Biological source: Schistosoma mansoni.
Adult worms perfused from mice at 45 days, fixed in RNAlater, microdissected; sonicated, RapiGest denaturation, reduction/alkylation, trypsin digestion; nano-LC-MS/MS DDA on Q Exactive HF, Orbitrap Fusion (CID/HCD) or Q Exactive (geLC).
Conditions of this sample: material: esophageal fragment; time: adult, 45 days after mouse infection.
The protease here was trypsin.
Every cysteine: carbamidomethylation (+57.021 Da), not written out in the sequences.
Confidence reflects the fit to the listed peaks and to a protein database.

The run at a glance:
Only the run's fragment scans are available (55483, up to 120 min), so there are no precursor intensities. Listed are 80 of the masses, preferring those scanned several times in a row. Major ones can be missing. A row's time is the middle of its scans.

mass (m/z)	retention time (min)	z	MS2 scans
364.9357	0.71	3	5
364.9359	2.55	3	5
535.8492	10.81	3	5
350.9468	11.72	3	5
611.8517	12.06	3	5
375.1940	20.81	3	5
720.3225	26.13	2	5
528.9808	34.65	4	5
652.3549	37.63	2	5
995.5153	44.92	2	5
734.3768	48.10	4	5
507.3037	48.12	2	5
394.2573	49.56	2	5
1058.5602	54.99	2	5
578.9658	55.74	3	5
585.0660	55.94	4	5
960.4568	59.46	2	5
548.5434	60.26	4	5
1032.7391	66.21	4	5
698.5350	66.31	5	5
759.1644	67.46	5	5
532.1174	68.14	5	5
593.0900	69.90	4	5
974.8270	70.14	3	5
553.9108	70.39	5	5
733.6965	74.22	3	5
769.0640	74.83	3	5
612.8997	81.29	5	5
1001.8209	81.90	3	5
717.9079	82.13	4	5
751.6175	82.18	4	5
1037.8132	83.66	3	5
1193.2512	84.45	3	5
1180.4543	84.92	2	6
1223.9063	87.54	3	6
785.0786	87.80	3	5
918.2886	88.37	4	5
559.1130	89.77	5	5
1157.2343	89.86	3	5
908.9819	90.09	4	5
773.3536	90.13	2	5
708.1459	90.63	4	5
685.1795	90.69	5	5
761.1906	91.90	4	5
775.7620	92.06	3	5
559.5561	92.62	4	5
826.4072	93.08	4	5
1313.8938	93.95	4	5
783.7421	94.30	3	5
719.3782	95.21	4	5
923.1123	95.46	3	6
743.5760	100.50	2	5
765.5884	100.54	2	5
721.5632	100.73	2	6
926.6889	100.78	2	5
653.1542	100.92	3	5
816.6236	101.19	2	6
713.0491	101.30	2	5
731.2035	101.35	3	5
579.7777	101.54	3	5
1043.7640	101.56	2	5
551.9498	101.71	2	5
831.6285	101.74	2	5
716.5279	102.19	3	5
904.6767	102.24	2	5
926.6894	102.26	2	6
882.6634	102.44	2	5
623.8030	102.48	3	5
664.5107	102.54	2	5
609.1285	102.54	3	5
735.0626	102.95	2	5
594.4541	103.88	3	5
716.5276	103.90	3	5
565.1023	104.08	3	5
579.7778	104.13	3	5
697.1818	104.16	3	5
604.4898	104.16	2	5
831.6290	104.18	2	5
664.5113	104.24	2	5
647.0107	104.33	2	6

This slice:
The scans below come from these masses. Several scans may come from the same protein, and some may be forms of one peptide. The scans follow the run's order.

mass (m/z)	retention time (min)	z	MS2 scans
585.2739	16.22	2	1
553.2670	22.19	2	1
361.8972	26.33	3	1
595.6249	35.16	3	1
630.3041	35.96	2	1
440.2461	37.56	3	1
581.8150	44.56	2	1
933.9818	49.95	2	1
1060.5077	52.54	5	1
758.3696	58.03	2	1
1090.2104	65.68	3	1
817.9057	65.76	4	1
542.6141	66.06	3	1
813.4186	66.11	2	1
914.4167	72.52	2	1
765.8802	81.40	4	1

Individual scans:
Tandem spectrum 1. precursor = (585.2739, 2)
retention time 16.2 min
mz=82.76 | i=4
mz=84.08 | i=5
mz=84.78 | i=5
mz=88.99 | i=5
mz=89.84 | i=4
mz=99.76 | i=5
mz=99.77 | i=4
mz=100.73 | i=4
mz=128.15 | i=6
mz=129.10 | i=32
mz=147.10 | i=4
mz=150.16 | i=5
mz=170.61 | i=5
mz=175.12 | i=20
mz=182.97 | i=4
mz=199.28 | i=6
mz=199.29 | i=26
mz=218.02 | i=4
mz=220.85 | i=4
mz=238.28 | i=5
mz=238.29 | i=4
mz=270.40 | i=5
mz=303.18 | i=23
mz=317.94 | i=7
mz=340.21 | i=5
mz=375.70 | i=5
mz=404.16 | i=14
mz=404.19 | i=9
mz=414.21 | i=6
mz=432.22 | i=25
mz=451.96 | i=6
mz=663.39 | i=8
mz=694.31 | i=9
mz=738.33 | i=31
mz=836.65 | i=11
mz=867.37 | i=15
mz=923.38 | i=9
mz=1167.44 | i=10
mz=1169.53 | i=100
Rank 1: no confident match

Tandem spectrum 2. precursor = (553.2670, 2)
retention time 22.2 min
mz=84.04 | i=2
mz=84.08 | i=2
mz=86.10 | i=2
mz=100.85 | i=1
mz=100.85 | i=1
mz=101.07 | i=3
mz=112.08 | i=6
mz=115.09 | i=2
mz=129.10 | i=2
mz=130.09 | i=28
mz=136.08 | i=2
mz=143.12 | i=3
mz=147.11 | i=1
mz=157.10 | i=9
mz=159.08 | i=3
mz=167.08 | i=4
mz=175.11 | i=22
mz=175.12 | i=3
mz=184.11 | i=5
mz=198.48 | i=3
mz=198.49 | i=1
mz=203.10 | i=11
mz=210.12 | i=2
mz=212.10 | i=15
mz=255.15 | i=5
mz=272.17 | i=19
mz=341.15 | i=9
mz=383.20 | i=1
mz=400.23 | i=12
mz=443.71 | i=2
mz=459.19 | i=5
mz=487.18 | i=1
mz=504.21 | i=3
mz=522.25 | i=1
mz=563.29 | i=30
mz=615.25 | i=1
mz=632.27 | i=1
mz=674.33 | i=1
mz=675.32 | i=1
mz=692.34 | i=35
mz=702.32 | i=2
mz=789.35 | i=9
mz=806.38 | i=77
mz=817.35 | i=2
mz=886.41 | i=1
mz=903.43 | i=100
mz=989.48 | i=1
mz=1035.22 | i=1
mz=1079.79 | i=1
Rank 1: TTPNEYQPR, probability 0.99
Annotation: 84.04 [imm E-H2O] | 101.07 [imm Q] | 136.08 [imm Y] | 175.11 [a2] | 175.12 [y1] | 184.11 [int. PN-CO] | 203.10 [b2] | 212.10 [int. PN] | 255.15 [y2-NH3] | 272.17 [y2] | 341.15 [int. PNE] | 383.20 [y3-NH3] | 400.23 [y3] | 443.71 [y7-NH3++] | 504.21 [int. PNEY] | 563.29 [y4] | 632.27 [int. PNEYQ] | 674.33 [y5-H2O] | 675.32 [y5-NH3] | 692.34 [y5] | 789.35 [y6-NH3] | 806.38 [y6] | 886.41 [y7-NH3] | 903.43 [y7]

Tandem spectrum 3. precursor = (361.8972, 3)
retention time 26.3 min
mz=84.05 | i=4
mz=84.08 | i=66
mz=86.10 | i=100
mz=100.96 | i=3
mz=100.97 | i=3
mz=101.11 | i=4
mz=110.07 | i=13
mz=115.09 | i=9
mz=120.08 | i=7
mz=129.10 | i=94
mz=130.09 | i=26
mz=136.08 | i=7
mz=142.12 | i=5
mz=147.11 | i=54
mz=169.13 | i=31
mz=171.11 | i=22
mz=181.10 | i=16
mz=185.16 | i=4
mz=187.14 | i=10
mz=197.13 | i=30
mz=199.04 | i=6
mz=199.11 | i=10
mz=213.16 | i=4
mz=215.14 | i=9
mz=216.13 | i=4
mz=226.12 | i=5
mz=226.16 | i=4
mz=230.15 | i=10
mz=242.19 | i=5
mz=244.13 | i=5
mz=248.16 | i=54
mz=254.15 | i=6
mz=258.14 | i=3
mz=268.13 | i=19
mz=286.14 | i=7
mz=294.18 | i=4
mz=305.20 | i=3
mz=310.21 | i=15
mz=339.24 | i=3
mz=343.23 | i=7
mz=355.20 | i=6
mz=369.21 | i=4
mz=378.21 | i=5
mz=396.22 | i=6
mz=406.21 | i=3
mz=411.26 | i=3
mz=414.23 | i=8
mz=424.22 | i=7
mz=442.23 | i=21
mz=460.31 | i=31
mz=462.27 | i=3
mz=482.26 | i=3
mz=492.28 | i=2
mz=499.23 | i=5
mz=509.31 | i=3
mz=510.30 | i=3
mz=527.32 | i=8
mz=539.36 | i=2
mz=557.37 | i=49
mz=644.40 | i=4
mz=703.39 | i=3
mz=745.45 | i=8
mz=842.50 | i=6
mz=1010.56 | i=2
Rank 1: IGDKLISLPK, probability 0.85; alternatively other, probability 0.15
Annotation: 84.08 [imm K-NH3] | 86.10 [imm L/I] | 101.11 [imm K] | 129.10 [y1-H2O] | 130.09 [y1-NH3] | 147.11 [y1] | 171.11 [b2] | 199.11 [b4-NH3++] | 226.16 [y2-H2O] | 258.14 [a3] | 268.13 [b3-H2O] | 286.14 [b3] | 305.20 [y8+++] | 339.24 [y3-H2O] | 396.22 [b4-H2O] | 411.26 [int. ISLP] | 414.23 [b4] | 509.31 [b5-H2O] | 527.32 [b5] | 539.36 [y5-H2O] | 557.37 [y5]

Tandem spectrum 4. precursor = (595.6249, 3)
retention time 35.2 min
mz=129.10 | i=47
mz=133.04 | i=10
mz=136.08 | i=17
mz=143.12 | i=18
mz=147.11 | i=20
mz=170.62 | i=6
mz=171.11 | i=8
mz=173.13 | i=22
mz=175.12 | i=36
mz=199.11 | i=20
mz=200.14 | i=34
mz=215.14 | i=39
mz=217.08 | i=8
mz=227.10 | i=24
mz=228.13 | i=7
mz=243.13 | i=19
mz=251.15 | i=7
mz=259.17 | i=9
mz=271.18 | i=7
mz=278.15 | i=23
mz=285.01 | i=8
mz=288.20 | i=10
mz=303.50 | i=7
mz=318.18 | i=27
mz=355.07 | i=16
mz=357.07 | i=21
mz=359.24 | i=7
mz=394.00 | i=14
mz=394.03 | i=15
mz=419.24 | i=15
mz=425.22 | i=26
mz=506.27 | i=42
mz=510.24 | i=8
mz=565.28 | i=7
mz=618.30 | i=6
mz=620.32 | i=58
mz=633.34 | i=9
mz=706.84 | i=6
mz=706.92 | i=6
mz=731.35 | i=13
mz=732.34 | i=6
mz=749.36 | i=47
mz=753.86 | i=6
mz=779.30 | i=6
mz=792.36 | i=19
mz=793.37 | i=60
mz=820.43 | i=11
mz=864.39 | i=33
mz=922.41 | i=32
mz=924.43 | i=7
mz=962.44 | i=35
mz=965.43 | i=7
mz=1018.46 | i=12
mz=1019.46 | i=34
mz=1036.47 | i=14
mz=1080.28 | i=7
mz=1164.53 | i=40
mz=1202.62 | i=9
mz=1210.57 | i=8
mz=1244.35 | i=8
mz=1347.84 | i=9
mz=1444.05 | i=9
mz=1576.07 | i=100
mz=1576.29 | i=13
Rank 1: LEQLHGAATDENSMIR, probability 0.99
Annotation: 175.12 [y1] | 215.14 [a2] | 243.13 [b2] | 271.18 [y2-NH3] | 288.20 [y2] | 419.24 [y3] | 506.27 [y4] | 510.24 [b10-NH3++] | 620.32 [y5] | 731.35 [y6-H2O] | 732.34 [y6-NH3] | 749.36 [y6] | 820.43 [b8] | 864.39 [y7] | 965.43 [y8] | 1018.46 [y9-H2O] | 1036.47 [y9] | 1164.53 [y11]

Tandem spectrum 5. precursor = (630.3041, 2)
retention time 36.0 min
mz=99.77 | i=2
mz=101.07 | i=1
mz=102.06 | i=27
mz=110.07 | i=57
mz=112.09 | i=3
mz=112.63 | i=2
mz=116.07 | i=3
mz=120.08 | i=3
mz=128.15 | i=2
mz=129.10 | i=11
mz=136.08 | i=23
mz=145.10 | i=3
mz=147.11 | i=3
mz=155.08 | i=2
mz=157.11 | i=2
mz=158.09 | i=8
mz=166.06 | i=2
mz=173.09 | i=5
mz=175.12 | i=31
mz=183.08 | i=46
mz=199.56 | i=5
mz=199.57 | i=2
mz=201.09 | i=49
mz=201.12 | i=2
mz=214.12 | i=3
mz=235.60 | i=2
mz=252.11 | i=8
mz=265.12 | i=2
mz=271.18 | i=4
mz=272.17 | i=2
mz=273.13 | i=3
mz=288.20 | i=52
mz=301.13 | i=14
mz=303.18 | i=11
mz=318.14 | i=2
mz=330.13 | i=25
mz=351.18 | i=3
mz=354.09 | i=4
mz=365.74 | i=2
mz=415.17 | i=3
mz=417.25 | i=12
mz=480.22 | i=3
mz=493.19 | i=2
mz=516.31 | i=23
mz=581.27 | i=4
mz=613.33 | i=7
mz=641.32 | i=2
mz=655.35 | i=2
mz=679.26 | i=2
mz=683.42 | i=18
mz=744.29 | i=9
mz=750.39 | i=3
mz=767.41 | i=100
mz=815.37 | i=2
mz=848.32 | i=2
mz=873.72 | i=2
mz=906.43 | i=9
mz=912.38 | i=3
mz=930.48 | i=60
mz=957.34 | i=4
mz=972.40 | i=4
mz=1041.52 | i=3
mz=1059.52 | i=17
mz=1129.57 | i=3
Rank 1: (ac)-SAEYHNVELR, probability 0.99
Annotation: 102.06 [a1] | 110.07 [imm H] | 112.09 [imm R-NH3] | 136.08 [imm Y] | 157.11 [y1-H2O] | 158.09 [y1-NH3] | 173.09 [a2] | 175.12 [y1] | 183.08 [b2-H2O] | 201.09 [b2] | 214.12 [int. NV] | 252.11 [int. HN] | 271.18 [y2-NH3] | 273.13 [int. YH-CO] | 288.20 [y2] | 301.13 [int. YH] | 330.13 [b3] | 351.18 [int. HNV] | 415.17 [int. YHN] | 417.25 [y3] | 480.22 [int. HNVE] | 493.19 [b4] | 516.31 [y4] | 613.33 [y5-NH3] | 744.29 [b6] | 750.39 [y6-NH3] | 767.41 [y6] | 930.48 [y7] | 972.40 [b8] | 1041.52 [y8-H2O] | 1059.52 [y8]

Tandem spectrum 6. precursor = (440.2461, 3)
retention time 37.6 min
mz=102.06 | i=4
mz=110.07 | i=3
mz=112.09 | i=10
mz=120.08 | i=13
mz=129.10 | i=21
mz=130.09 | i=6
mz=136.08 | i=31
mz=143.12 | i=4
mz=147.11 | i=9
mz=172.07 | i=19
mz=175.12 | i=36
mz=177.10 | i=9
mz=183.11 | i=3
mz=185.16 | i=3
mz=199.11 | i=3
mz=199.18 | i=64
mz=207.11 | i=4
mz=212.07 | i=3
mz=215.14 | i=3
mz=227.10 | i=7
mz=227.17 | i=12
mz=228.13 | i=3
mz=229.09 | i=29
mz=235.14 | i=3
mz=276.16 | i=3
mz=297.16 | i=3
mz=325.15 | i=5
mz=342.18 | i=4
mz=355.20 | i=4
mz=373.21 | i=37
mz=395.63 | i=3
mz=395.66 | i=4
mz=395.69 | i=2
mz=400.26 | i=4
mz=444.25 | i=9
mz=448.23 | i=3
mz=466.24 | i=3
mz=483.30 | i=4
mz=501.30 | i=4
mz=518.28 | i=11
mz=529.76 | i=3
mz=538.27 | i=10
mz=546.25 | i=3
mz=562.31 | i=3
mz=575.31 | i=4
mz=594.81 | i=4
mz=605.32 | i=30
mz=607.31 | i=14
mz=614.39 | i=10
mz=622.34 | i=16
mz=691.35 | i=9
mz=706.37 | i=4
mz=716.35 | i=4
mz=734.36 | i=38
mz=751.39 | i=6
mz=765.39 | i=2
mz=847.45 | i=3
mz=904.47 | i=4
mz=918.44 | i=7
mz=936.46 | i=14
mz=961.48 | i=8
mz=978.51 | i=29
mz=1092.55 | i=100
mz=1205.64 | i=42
Rank 1: ILNGGIESGFRR, probability 0.99
Annotation: 102.06 [imm E] | 112.09 [imm R-NH3] | 120.08 [imm F] | 172.07 [int. NG] | 175.12 [y1] | 199.18 [a2] | 227.17 [b2] | 228.13 [int. LN] | 229.09 [int. NGG] | 342.18 [int. LNGG] | 448.23 [int. SGFR] | 518.28 [y4-NH3] | 538.27 [y10-NH3++] | 594.81 [y11-NH3++] | 605.32 [y5-NH3] | 622.34 [y5] | 734.36 [y6-NH3] | 751.39 [y6] | 847.45 [y7-NH3] | 904.47 [y8-NH3] | 961.48 [y9-NH3] | 978.51 [y9] | 1092.55 [y10] | 1205.64 [y11]

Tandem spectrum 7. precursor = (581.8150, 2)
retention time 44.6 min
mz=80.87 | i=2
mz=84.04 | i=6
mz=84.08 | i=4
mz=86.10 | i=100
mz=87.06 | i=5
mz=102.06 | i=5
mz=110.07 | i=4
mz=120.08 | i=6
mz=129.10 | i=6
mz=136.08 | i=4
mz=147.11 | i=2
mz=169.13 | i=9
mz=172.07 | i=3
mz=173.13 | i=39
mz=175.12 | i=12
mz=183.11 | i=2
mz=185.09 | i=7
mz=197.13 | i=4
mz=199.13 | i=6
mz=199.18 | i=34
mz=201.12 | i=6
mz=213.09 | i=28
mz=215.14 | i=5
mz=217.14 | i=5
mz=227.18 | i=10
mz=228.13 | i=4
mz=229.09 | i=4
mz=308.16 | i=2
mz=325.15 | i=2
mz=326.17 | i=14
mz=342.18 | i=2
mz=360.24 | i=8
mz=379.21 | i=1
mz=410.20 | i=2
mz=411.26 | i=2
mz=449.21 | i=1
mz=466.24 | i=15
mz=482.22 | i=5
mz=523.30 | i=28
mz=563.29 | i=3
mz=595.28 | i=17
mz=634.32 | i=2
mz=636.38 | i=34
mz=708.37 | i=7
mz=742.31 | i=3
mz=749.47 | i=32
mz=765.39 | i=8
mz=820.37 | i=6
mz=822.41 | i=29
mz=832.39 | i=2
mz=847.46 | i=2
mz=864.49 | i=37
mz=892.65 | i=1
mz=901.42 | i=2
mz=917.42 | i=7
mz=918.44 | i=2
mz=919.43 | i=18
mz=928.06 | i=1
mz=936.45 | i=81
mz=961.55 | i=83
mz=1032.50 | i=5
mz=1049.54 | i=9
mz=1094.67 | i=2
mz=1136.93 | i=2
Compared with scan 6, the neutral mass is about 156.10 Da lighter. Shared peaks include that scan's b2 and y1. Moved by the same mass: scan 6's y5 to 466.24 (y4 here), y6 to 595.28 (y5 here), y9 to 822.41 (y8 here), y10 to 936.45 (y9 here), y11 to 1049.54 (y10 here).
Rank 1: ILNGGIESGFR, probability 0.99
Annotation: 84.04 [imm E-H2O] | 86.10 [imm L/I] | 87.06 [imm N] | 102.06 [imm E] | 120.08 [imm F] | 172.07 [int. NG] | 175.12 [y1] | 199.18 [a2] | 227.18 [b2] | 228.13 [int. LN] | 229.09 [int. NGG] | 342.18 [int. LNGG] | 379.21 [y3] | 449.21 [y4-NH3] | 466.24 [y4] | 595.28 [y5] | 708.37 [y6] | 765.39 [y7] | 822.41 [y8] | 918.44 [y9-H2O] | 919.43 [y9-NH3] | 936.45 [y9] | 1032.50 [y10-NH3] | 1049.54 [y10]
Likely also present: SLPDILYGKR, 2+, precursor 581.34. Ions: 201.12 [b2] | 360.24 [y3] | 523.30 [y4] | 636.38 [y5] | 749.47 [y6] | 864.49 [y7] | 961.55 [y8]

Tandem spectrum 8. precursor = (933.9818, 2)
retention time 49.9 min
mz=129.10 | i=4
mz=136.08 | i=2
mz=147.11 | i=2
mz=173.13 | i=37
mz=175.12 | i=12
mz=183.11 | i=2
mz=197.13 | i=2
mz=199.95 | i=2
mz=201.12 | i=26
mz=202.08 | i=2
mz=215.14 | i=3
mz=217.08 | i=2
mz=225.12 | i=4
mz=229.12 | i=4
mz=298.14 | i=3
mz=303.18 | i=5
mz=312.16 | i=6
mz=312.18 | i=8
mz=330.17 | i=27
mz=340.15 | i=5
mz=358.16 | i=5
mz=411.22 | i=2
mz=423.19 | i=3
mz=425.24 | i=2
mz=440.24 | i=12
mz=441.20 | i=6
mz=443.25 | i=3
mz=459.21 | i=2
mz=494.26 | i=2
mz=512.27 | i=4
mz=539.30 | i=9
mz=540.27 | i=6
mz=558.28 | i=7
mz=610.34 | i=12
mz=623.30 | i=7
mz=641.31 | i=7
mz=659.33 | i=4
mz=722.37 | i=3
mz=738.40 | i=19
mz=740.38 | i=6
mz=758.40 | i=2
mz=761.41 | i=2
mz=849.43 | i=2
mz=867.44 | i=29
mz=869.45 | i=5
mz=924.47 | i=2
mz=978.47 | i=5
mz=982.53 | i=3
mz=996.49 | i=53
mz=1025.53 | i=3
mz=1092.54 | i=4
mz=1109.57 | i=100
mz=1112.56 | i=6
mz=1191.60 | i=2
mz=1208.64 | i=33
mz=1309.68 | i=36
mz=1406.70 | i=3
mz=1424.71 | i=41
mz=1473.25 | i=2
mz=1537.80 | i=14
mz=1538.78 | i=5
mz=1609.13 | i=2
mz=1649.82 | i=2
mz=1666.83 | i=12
Rank 1: TVELDTVLEEQAVQHR, probability 0.99
Annotation: 173.13 [a2] | 175.12 [y1] | 183.11 [b2-H2O] | 201.12 [b2] | 217.08 [int. DT] | 229.12 [int. VE] | 312.16 [b3-H2O] | 312.18 [y2] | 330.17 [b3] | 340.15 [int. ELD-H2O] | 358.16 [int. ELD] | 425.24 [b4-H2O] | 440.24 [y3] | 443.25 [b4] | 459.21 [int. ELDT] | 539.30 [y4] | 540.27 [b5-H2O] | 558.28 [b5] | 610.34 [y5] | 641.31 [b6-H2O] | 659.33 [b6] | 738.40 [y6] | 740.38 [b7-H2O] | 758.40 [b7] | 849.43 [y7-H2O] | 867.44 [y7] | 978.47 [y8-H2O] | 996.49 [y8] | 1092.54 [y9-NH3] | 1109.57 [y9] | 1191.60 [y10-NH3] | 1208.64 [y10] | 1309.68 [y11] | 1406.70 [y12-H2O] | 1424.71 [y12] | 1537.80 [y13] | 1649.82 [y14-NH3] | 1666.83 [y14]

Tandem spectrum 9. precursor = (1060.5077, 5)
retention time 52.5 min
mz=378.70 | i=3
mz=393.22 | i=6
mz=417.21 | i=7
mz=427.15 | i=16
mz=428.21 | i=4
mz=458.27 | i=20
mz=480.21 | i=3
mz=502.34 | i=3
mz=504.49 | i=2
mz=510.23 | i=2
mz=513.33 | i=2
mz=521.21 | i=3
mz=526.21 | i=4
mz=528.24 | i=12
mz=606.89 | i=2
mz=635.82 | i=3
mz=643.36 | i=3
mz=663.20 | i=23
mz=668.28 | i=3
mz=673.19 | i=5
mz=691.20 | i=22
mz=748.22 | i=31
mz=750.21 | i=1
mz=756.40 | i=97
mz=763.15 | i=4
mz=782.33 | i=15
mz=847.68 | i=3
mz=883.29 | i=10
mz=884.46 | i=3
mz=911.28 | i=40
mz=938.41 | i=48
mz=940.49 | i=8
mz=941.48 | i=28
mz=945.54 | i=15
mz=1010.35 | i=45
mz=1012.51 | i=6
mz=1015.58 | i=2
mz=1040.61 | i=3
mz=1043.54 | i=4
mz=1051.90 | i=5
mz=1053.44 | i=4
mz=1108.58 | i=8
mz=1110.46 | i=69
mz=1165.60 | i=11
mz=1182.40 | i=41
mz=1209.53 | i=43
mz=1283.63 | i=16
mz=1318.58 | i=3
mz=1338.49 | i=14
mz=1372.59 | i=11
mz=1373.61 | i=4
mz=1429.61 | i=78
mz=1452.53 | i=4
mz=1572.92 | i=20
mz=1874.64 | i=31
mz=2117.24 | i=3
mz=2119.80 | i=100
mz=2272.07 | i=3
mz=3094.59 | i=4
Rank 1: no confident match

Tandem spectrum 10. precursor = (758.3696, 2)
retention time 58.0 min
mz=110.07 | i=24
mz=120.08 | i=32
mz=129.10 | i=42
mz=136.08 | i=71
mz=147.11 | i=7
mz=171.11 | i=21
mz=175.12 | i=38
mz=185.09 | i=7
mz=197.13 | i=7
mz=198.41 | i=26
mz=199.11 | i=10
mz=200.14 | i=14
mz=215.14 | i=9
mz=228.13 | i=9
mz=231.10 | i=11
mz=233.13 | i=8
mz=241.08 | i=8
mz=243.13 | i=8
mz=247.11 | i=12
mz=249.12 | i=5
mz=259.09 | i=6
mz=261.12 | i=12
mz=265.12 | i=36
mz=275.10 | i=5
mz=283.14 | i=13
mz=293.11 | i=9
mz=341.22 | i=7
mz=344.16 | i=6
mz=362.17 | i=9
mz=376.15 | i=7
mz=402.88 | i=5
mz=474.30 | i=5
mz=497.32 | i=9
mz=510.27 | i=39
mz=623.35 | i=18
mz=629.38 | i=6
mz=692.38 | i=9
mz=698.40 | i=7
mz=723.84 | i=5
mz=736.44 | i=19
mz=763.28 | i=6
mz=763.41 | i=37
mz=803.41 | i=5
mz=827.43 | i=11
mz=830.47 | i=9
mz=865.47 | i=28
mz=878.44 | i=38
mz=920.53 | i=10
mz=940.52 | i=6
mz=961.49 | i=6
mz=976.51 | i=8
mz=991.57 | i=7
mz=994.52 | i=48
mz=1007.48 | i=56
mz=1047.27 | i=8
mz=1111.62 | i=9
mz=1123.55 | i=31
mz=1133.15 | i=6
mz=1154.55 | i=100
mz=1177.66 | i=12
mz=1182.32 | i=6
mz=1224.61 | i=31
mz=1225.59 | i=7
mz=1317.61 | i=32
Rank 1: TPYFEDASMSVLR, probability 0.90
Annotation: 120.08 [imm F] | 136.08 [imm Y] | 171.11 [a2] | 175.12 [y1] | 199.11 [b2] | 233.13 [int. PY-CO] | 261.12 [int. PY] | 344.16 [b3-H2O] | 362.17 [b3] | 474.30 [y4] | 692.38 [y6] | 763.41 [y7] | 878.44 [y8] | 1007.48 [y9] | 1154.55 [y10] | 1317.61 [y11]

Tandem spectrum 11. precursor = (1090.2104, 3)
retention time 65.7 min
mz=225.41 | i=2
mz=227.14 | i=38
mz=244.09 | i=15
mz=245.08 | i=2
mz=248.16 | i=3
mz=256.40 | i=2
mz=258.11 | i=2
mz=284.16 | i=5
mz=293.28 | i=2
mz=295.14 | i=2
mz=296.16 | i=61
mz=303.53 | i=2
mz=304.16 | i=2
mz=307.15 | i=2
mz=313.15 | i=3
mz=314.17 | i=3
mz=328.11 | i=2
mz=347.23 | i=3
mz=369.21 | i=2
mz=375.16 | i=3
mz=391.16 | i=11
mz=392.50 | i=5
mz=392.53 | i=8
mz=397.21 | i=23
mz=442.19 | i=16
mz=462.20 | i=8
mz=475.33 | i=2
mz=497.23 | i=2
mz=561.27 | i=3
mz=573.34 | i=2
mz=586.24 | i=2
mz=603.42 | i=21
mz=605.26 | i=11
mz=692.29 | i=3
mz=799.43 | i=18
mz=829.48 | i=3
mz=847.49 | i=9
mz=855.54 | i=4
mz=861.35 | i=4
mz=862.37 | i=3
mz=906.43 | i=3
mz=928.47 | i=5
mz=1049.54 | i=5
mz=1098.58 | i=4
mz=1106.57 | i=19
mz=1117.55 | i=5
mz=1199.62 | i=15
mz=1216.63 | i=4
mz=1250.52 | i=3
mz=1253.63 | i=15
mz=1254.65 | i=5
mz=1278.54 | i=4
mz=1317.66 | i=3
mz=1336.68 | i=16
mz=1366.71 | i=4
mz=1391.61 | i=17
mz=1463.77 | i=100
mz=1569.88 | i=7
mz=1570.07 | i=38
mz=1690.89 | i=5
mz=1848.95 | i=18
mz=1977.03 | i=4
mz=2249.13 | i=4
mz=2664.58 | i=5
Rank 1: (ac)-ALSTPSQEYSWQGTNLPLFGSDEDKKVTK, probability 0.99
Annotation: 227.14 [b2] | 245.08 [int. DE] | 248.16 [y2] | 258.11 [int. QE] | 295.14 [int. PSQ-H2O] | 296.16 [b3-H2O] | 313.15 [int. PSQ] | 314.17 [b3] | 347.23 [y3] | 397.21 [b4-H2O] | 442.19 [int. PSQE] | 475.33 [y4] | 603.42 [y5] | 605.26 [int. PSQEY] | 692.29 [int. PSQEYS] | 829.48 [y7-H2O] | 847.49 [y7] | 1049.54 [y9] | 1106.57 [y10] | 1253.63 [y11] | 1366.71 [y12] | 1463.77 [y13] | 1690.89 [y15] | 1848.95 [y17] | 1977.03 [y18]

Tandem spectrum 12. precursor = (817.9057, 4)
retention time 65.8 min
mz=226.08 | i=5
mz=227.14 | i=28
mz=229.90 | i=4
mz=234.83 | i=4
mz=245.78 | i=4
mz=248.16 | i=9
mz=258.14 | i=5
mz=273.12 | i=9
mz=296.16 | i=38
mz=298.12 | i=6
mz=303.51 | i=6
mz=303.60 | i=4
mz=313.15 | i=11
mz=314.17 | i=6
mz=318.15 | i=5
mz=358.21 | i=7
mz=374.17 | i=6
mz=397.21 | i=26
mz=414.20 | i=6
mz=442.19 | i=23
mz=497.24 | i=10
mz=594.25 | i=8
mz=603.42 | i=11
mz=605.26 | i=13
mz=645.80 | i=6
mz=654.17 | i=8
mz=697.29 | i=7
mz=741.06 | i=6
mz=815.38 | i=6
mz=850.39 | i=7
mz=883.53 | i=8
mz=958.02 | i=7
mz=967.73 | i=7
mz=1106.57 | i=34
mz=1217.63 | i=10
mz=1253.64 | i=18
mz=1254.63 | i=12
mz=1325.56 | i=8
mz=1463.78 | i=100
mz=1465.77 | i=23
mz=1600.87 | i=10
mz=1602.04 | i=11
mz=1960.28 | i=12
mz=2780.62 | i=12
The same neutral mass as scan 11, at another charge and at about the same time. Shared peaks include that scan's b2, b3, y2, y5, y10, y11 and y13.
Rank 1: (ac)-ALSTPSQEYSWQGTNLPLFGSDEDKKVTK, probability 0.90
Annotation: 227.14 [b2] | 248.16 [y2] | 273.12 [int. GTN] | 296.16 [b3-H2O] | 313.15 [int. PSQ] | 314.17 [b3] | 358.21 [int. PLF] | 397.21 [b4-H2O] | 414.20 [int. TPSQ] | 442.19 [int. PSQE] | 603.42 [y5] | 605.26 [int. PSQEY] | 1106.57 [y10] | 1253.64 [y11] | 1463.78 [y13]

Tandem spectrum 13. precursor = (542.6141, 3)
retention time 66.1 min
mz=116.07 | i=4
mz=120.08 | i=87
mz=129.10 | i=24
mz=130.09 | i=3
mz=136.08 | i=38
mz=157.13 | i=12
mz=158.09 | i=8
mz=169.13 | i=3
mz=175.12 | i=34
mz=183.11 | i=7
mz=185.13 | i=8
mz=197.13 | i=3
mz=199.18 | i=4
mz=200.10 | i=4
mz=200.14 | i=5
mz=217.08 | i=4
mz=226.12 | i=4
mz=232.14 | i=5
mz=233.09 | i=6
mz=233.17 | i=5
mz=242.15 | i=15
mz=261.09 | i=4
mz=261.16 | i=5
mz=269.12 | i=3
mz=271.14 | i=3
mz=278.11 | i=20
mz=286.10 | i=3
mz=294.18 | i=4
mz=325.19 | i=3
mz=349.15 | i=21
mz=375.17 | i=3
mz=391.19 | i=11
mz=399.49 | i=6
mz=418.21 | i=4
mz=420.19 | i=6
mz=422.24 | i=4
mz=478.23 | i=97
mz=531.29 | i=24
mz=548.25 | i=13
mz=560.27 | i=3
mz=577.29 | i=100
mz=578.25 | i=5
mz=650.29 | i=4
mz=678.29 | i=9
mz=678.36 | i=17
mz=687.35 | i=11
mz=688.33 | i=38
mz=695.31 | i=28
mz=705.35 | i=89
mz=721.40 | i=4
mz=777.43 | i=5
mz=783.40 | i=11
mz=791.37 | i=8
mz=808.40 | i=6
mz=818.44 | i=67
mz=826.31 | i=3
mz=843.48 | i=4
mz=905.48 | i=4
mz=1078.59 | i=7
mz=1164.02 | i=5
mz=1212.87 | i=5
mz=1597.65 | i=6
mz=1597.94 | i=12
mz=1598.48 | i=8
Rank 1: YNAAQFLLQVSSER, probability 0.99
Annotation: 120.08 [imm F] | 136.08 [imm Y] | 158.09 [y1-NH3] | 175.12 [y1] | 200.10 [int. AQ] | 217.08 [int. SE] | 233.17 [int. FL-CO] | 242.15 [int. LQ] | 261.09 [b2-NH3] | 261.16 [int. FL] | 271.14 [int. AAQ] | 278.11 [b2] | 349.15 [b3] | 391.19 [y3] | 420.19 [b4] | 478.23 [y4] | 531.29 [y9-NH3++] | 548.25 [b5] | 560.27 [y5-NH3] | 577.29 [y5] | 678.29 [b6-NH3] | 687.35 [y6-H2O] | 688.33 [y6-NH3] | 695.31 [b6] | 705.35 [y6] | 791.37 [b7-NH3] | 808.40 [b7] | 818.44 [y7] | 1078.59 [y9]

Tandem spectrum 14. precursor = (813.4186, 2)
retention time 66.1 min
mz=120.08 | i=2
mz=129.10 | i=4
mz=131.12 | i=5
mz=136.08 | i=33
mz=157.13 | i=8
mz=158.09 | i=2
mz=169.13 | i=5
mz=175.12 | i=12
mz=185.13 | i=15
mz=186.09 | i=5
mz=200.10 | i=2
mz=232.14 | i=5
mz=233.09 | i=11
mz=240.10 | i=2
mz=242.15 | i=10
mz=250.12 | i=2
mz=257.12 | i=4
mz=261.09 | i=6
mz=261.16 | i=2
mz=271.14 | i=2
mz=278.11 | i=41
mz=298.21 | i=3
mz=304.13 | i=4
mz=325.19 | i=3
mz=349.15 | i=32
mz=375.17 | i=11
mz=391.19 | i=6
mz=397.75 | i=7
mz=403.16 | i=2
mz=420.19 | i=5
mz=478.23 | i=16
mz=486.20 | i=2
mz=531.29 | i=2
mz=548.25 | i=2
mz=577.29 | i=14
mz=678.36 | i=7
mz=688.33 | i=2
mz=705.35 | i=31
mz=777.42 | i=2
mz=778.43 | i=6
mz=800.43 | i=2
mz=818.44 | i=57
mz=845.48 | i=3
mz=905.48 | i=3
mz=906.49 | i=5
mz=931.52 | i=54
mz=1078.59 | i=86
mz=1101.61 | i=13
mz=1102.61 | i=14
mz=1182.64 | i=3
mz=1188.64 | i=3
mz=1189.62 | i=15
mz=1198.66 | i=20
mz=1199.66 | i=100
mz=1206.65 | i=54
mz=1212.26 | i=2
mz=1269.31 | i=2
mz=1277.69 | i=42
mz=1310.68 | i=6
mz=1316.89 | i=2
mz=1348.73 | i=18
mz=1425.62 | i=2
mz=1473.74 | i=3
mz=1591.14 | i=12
The same neutral mass as scan 13, in a different charge state and at about the same time. Shared peaks include that scan's b5, y1, y3, y4, y5, y6, y7 and y9.
Rank 1: YNAAQFLLQVSSER, probability 0.99
Annotation: 120.08 [imm F] | 136.08 [imm Y] | 158.09 [y1-NH3] | 175.12 [y1] | 186.09 [int. NA] | 200.10 [int. AQ] | 242.15 [int. LQ] | 250.12 [a2] | 257.12 [int. NAA] | 261.09 [b2-NH3] | 261.16 [int. FL] | 271.14 [int. AAQ] | 278.11 [b2] | 349.15 [b3] | 391.19 [y3] | 403.16 [b4-NH3] | 420.19 [b4] | 478.23 [y4] | 531.29 [y9-NH3++] | 548.25 [b5] | 577.29 [y5] | 688.33 [y6-NH3] | 705.35 [y6] | 800.43 [y7-H2O] | 818.44 [y7] | 931.52 [y8] | 1078.59 [y9] | 1188.64 [y10-H2O] | 1189.62 [y10-NH3] | 1206.65 [y10] | 1277.69 [y11] | 1348.73 [y12]

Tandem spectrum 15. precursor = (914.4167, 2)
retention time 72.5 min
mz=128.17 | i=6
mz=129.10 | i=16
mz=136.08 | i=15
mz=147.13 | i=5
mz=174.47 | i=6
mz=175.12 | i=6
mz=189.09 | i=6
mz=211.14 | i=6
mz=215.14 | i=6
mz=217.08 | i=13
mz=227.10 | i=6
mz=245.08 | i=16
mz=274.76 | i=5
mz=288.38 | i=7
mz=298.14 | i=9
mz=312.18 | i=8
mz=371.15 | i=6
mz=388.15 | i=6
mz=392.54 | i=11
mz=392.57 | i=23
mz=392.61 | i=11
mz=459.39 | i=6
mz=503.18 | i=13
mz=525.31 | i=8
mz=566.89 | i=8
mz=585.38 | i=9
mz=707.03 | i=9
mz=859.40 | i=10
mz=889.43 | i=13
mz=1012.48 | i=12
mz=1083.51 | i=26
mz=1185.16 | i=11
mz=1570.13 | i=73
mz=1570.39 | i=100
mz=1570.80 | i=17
Rank 1: (pyro)-QFEDELANALSDAEHR, probability 0.90
Annotation: 175.12 [y1] | 312.18 [y2] | 388.15 [b3] | 503.18 [b4] | 1012.48 [y9] | 1083.51 [y10]

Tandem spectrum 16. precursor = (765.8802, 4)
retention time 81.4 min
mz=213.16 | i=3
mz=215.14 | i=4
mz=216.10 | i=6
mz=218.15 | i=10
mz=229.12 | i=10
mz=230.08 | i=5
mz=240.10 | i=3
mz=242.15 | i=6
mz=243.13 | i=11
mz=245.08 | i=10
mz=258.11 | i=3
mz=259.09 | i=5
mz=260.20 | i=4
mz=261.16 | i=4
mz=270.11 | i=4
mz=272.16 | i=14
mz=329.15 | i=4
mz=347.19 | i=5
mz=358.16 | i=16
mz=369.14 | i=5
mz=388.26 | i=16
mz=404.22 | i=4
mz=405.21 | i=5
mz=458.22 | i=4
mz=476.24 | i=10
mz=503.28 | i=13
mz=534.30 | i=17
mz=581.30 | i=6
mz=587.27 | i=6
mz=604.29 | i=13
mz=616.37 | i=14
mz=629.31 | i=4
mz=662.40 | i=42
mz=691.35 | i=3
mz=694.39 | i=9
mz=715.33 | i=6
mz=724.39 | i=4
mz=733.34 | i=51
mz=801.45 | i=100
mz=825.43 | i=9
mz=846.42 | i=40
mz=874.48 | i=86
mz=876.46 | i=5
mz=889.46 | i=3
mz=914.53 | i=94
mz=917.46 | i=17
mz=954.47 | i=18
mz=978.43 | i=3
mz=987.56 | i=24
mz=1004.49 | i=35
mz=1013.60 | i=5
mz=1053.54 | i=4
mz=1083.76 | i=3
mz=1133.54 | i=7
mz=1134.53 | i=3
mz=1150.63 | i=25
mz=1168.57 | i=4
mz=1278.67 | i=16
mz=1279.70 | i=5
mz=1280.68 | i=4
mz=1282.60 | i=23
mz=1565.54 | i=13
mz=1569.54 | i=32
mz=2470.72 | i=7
Rank 1: TAVLDELFTNSSDEFLQYLPDKPVYR, probability 0.90
Annotation: 272.16 [b3] | 358.16 [int. LDE] | 405.21 [int. LQY] | 534.30 [y4] | 629.31 [b6] | 662.40 [y5] | 724.39 [b7-H2O] | 874.48 [y7] | 987.56 [y8] | 1150.63 [y9] | 1278.67 [y10]
Likely also present: DKSHLIMEVDNVLGQLDGALK, 3+, precursor 765.74. Ions: 260.20 [y2] | 388.26 [y4] | 503.28 [y5] | 581.30 [b5] | 616.37 [y6] | 694.39 [b6] | 801.45 [y8] | 825.43 [b7] | 914.53 [y9] | 954.47 [b8] | 1013.60 [y10] | 1053.54 [b9] | 1168.57 [b10] | 1282.60 [b11]

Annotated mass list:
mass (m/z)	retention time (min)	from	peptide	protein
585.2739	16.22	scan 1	no label	-
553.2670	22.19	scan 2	TTPNEYQPR	Putative gelsolin (A0A3Q0KUI2)
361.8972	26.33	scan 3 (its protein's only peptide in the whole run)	IGDKLISLPK	DNA-directed RNA polymerase (A0A3Q0KPI7) (rests on one peptide)
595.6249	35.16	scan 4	LEQLHGAATDENSMIR	Protein kinase (A0A3Q0KL05)
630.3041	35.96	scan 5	(ac)-SAEYHNVELR	CARM1
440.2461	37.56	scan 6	ILNGGIESGFRR	Putative gelsolin (A0A3Q0KUI2)
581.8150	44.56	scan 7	ILNGGIESGFR	Putative gelsolin (A0A3Q0KUI2)
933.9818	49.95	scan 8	TVELDTVLEEQAVQHR	Putative gelsolin (A0A3Q0KUI2)
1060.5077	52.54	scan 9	no label	-
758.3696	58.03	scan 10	TPYFEDASMSVLR	Protein kinase (A0A3Q0KL05)
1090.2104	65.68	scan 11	(ac)-ALSTPSQEYSWQGTNLPLFGSDEDKKVTK	Putative gelsolin (A0A3Q0KUI2)
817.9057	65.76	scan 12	(ac)-ALSTPSQEYSWQGTNLPLFGSDEDKKVTK	Putative gelsolin (A0A3Q0KUI2)
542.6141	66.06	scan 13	YNAAQFLLQVSSER	Putative gelsolin (A0A3Q0KUI2)
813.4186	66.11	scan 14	YNAAQFLLQVSSER	Putative gelsolin (A0A3Q0KUI2)
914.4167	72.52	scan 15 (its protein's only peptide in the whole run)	(pyro)-QFEDELANALSDAEHR	Structural maintenance of chromosomes protein (A0A5K4F4P2) (rests on one peptide)
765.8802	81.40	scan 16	TAVLDELFTNSSDEFLQYLPDKPVYR	Putative gelsolin (A0A3Q0KUI2)

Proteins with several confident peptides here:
- Scans 2, 6, 7, 8, 11, 12, 13, 14 and 16: 7 peptides of Putative gelsolin (A0A3Q0KUI2). These scans cover residues 2-30, 113-128, 147-167, 219-232 and 238-263 of its 373 residues.
- Scans 4 and 10: 2 peptides of Protein kinase (A0A3Q0KL05). These scans cover residues 310-322 and 596-611 of its 903 residues.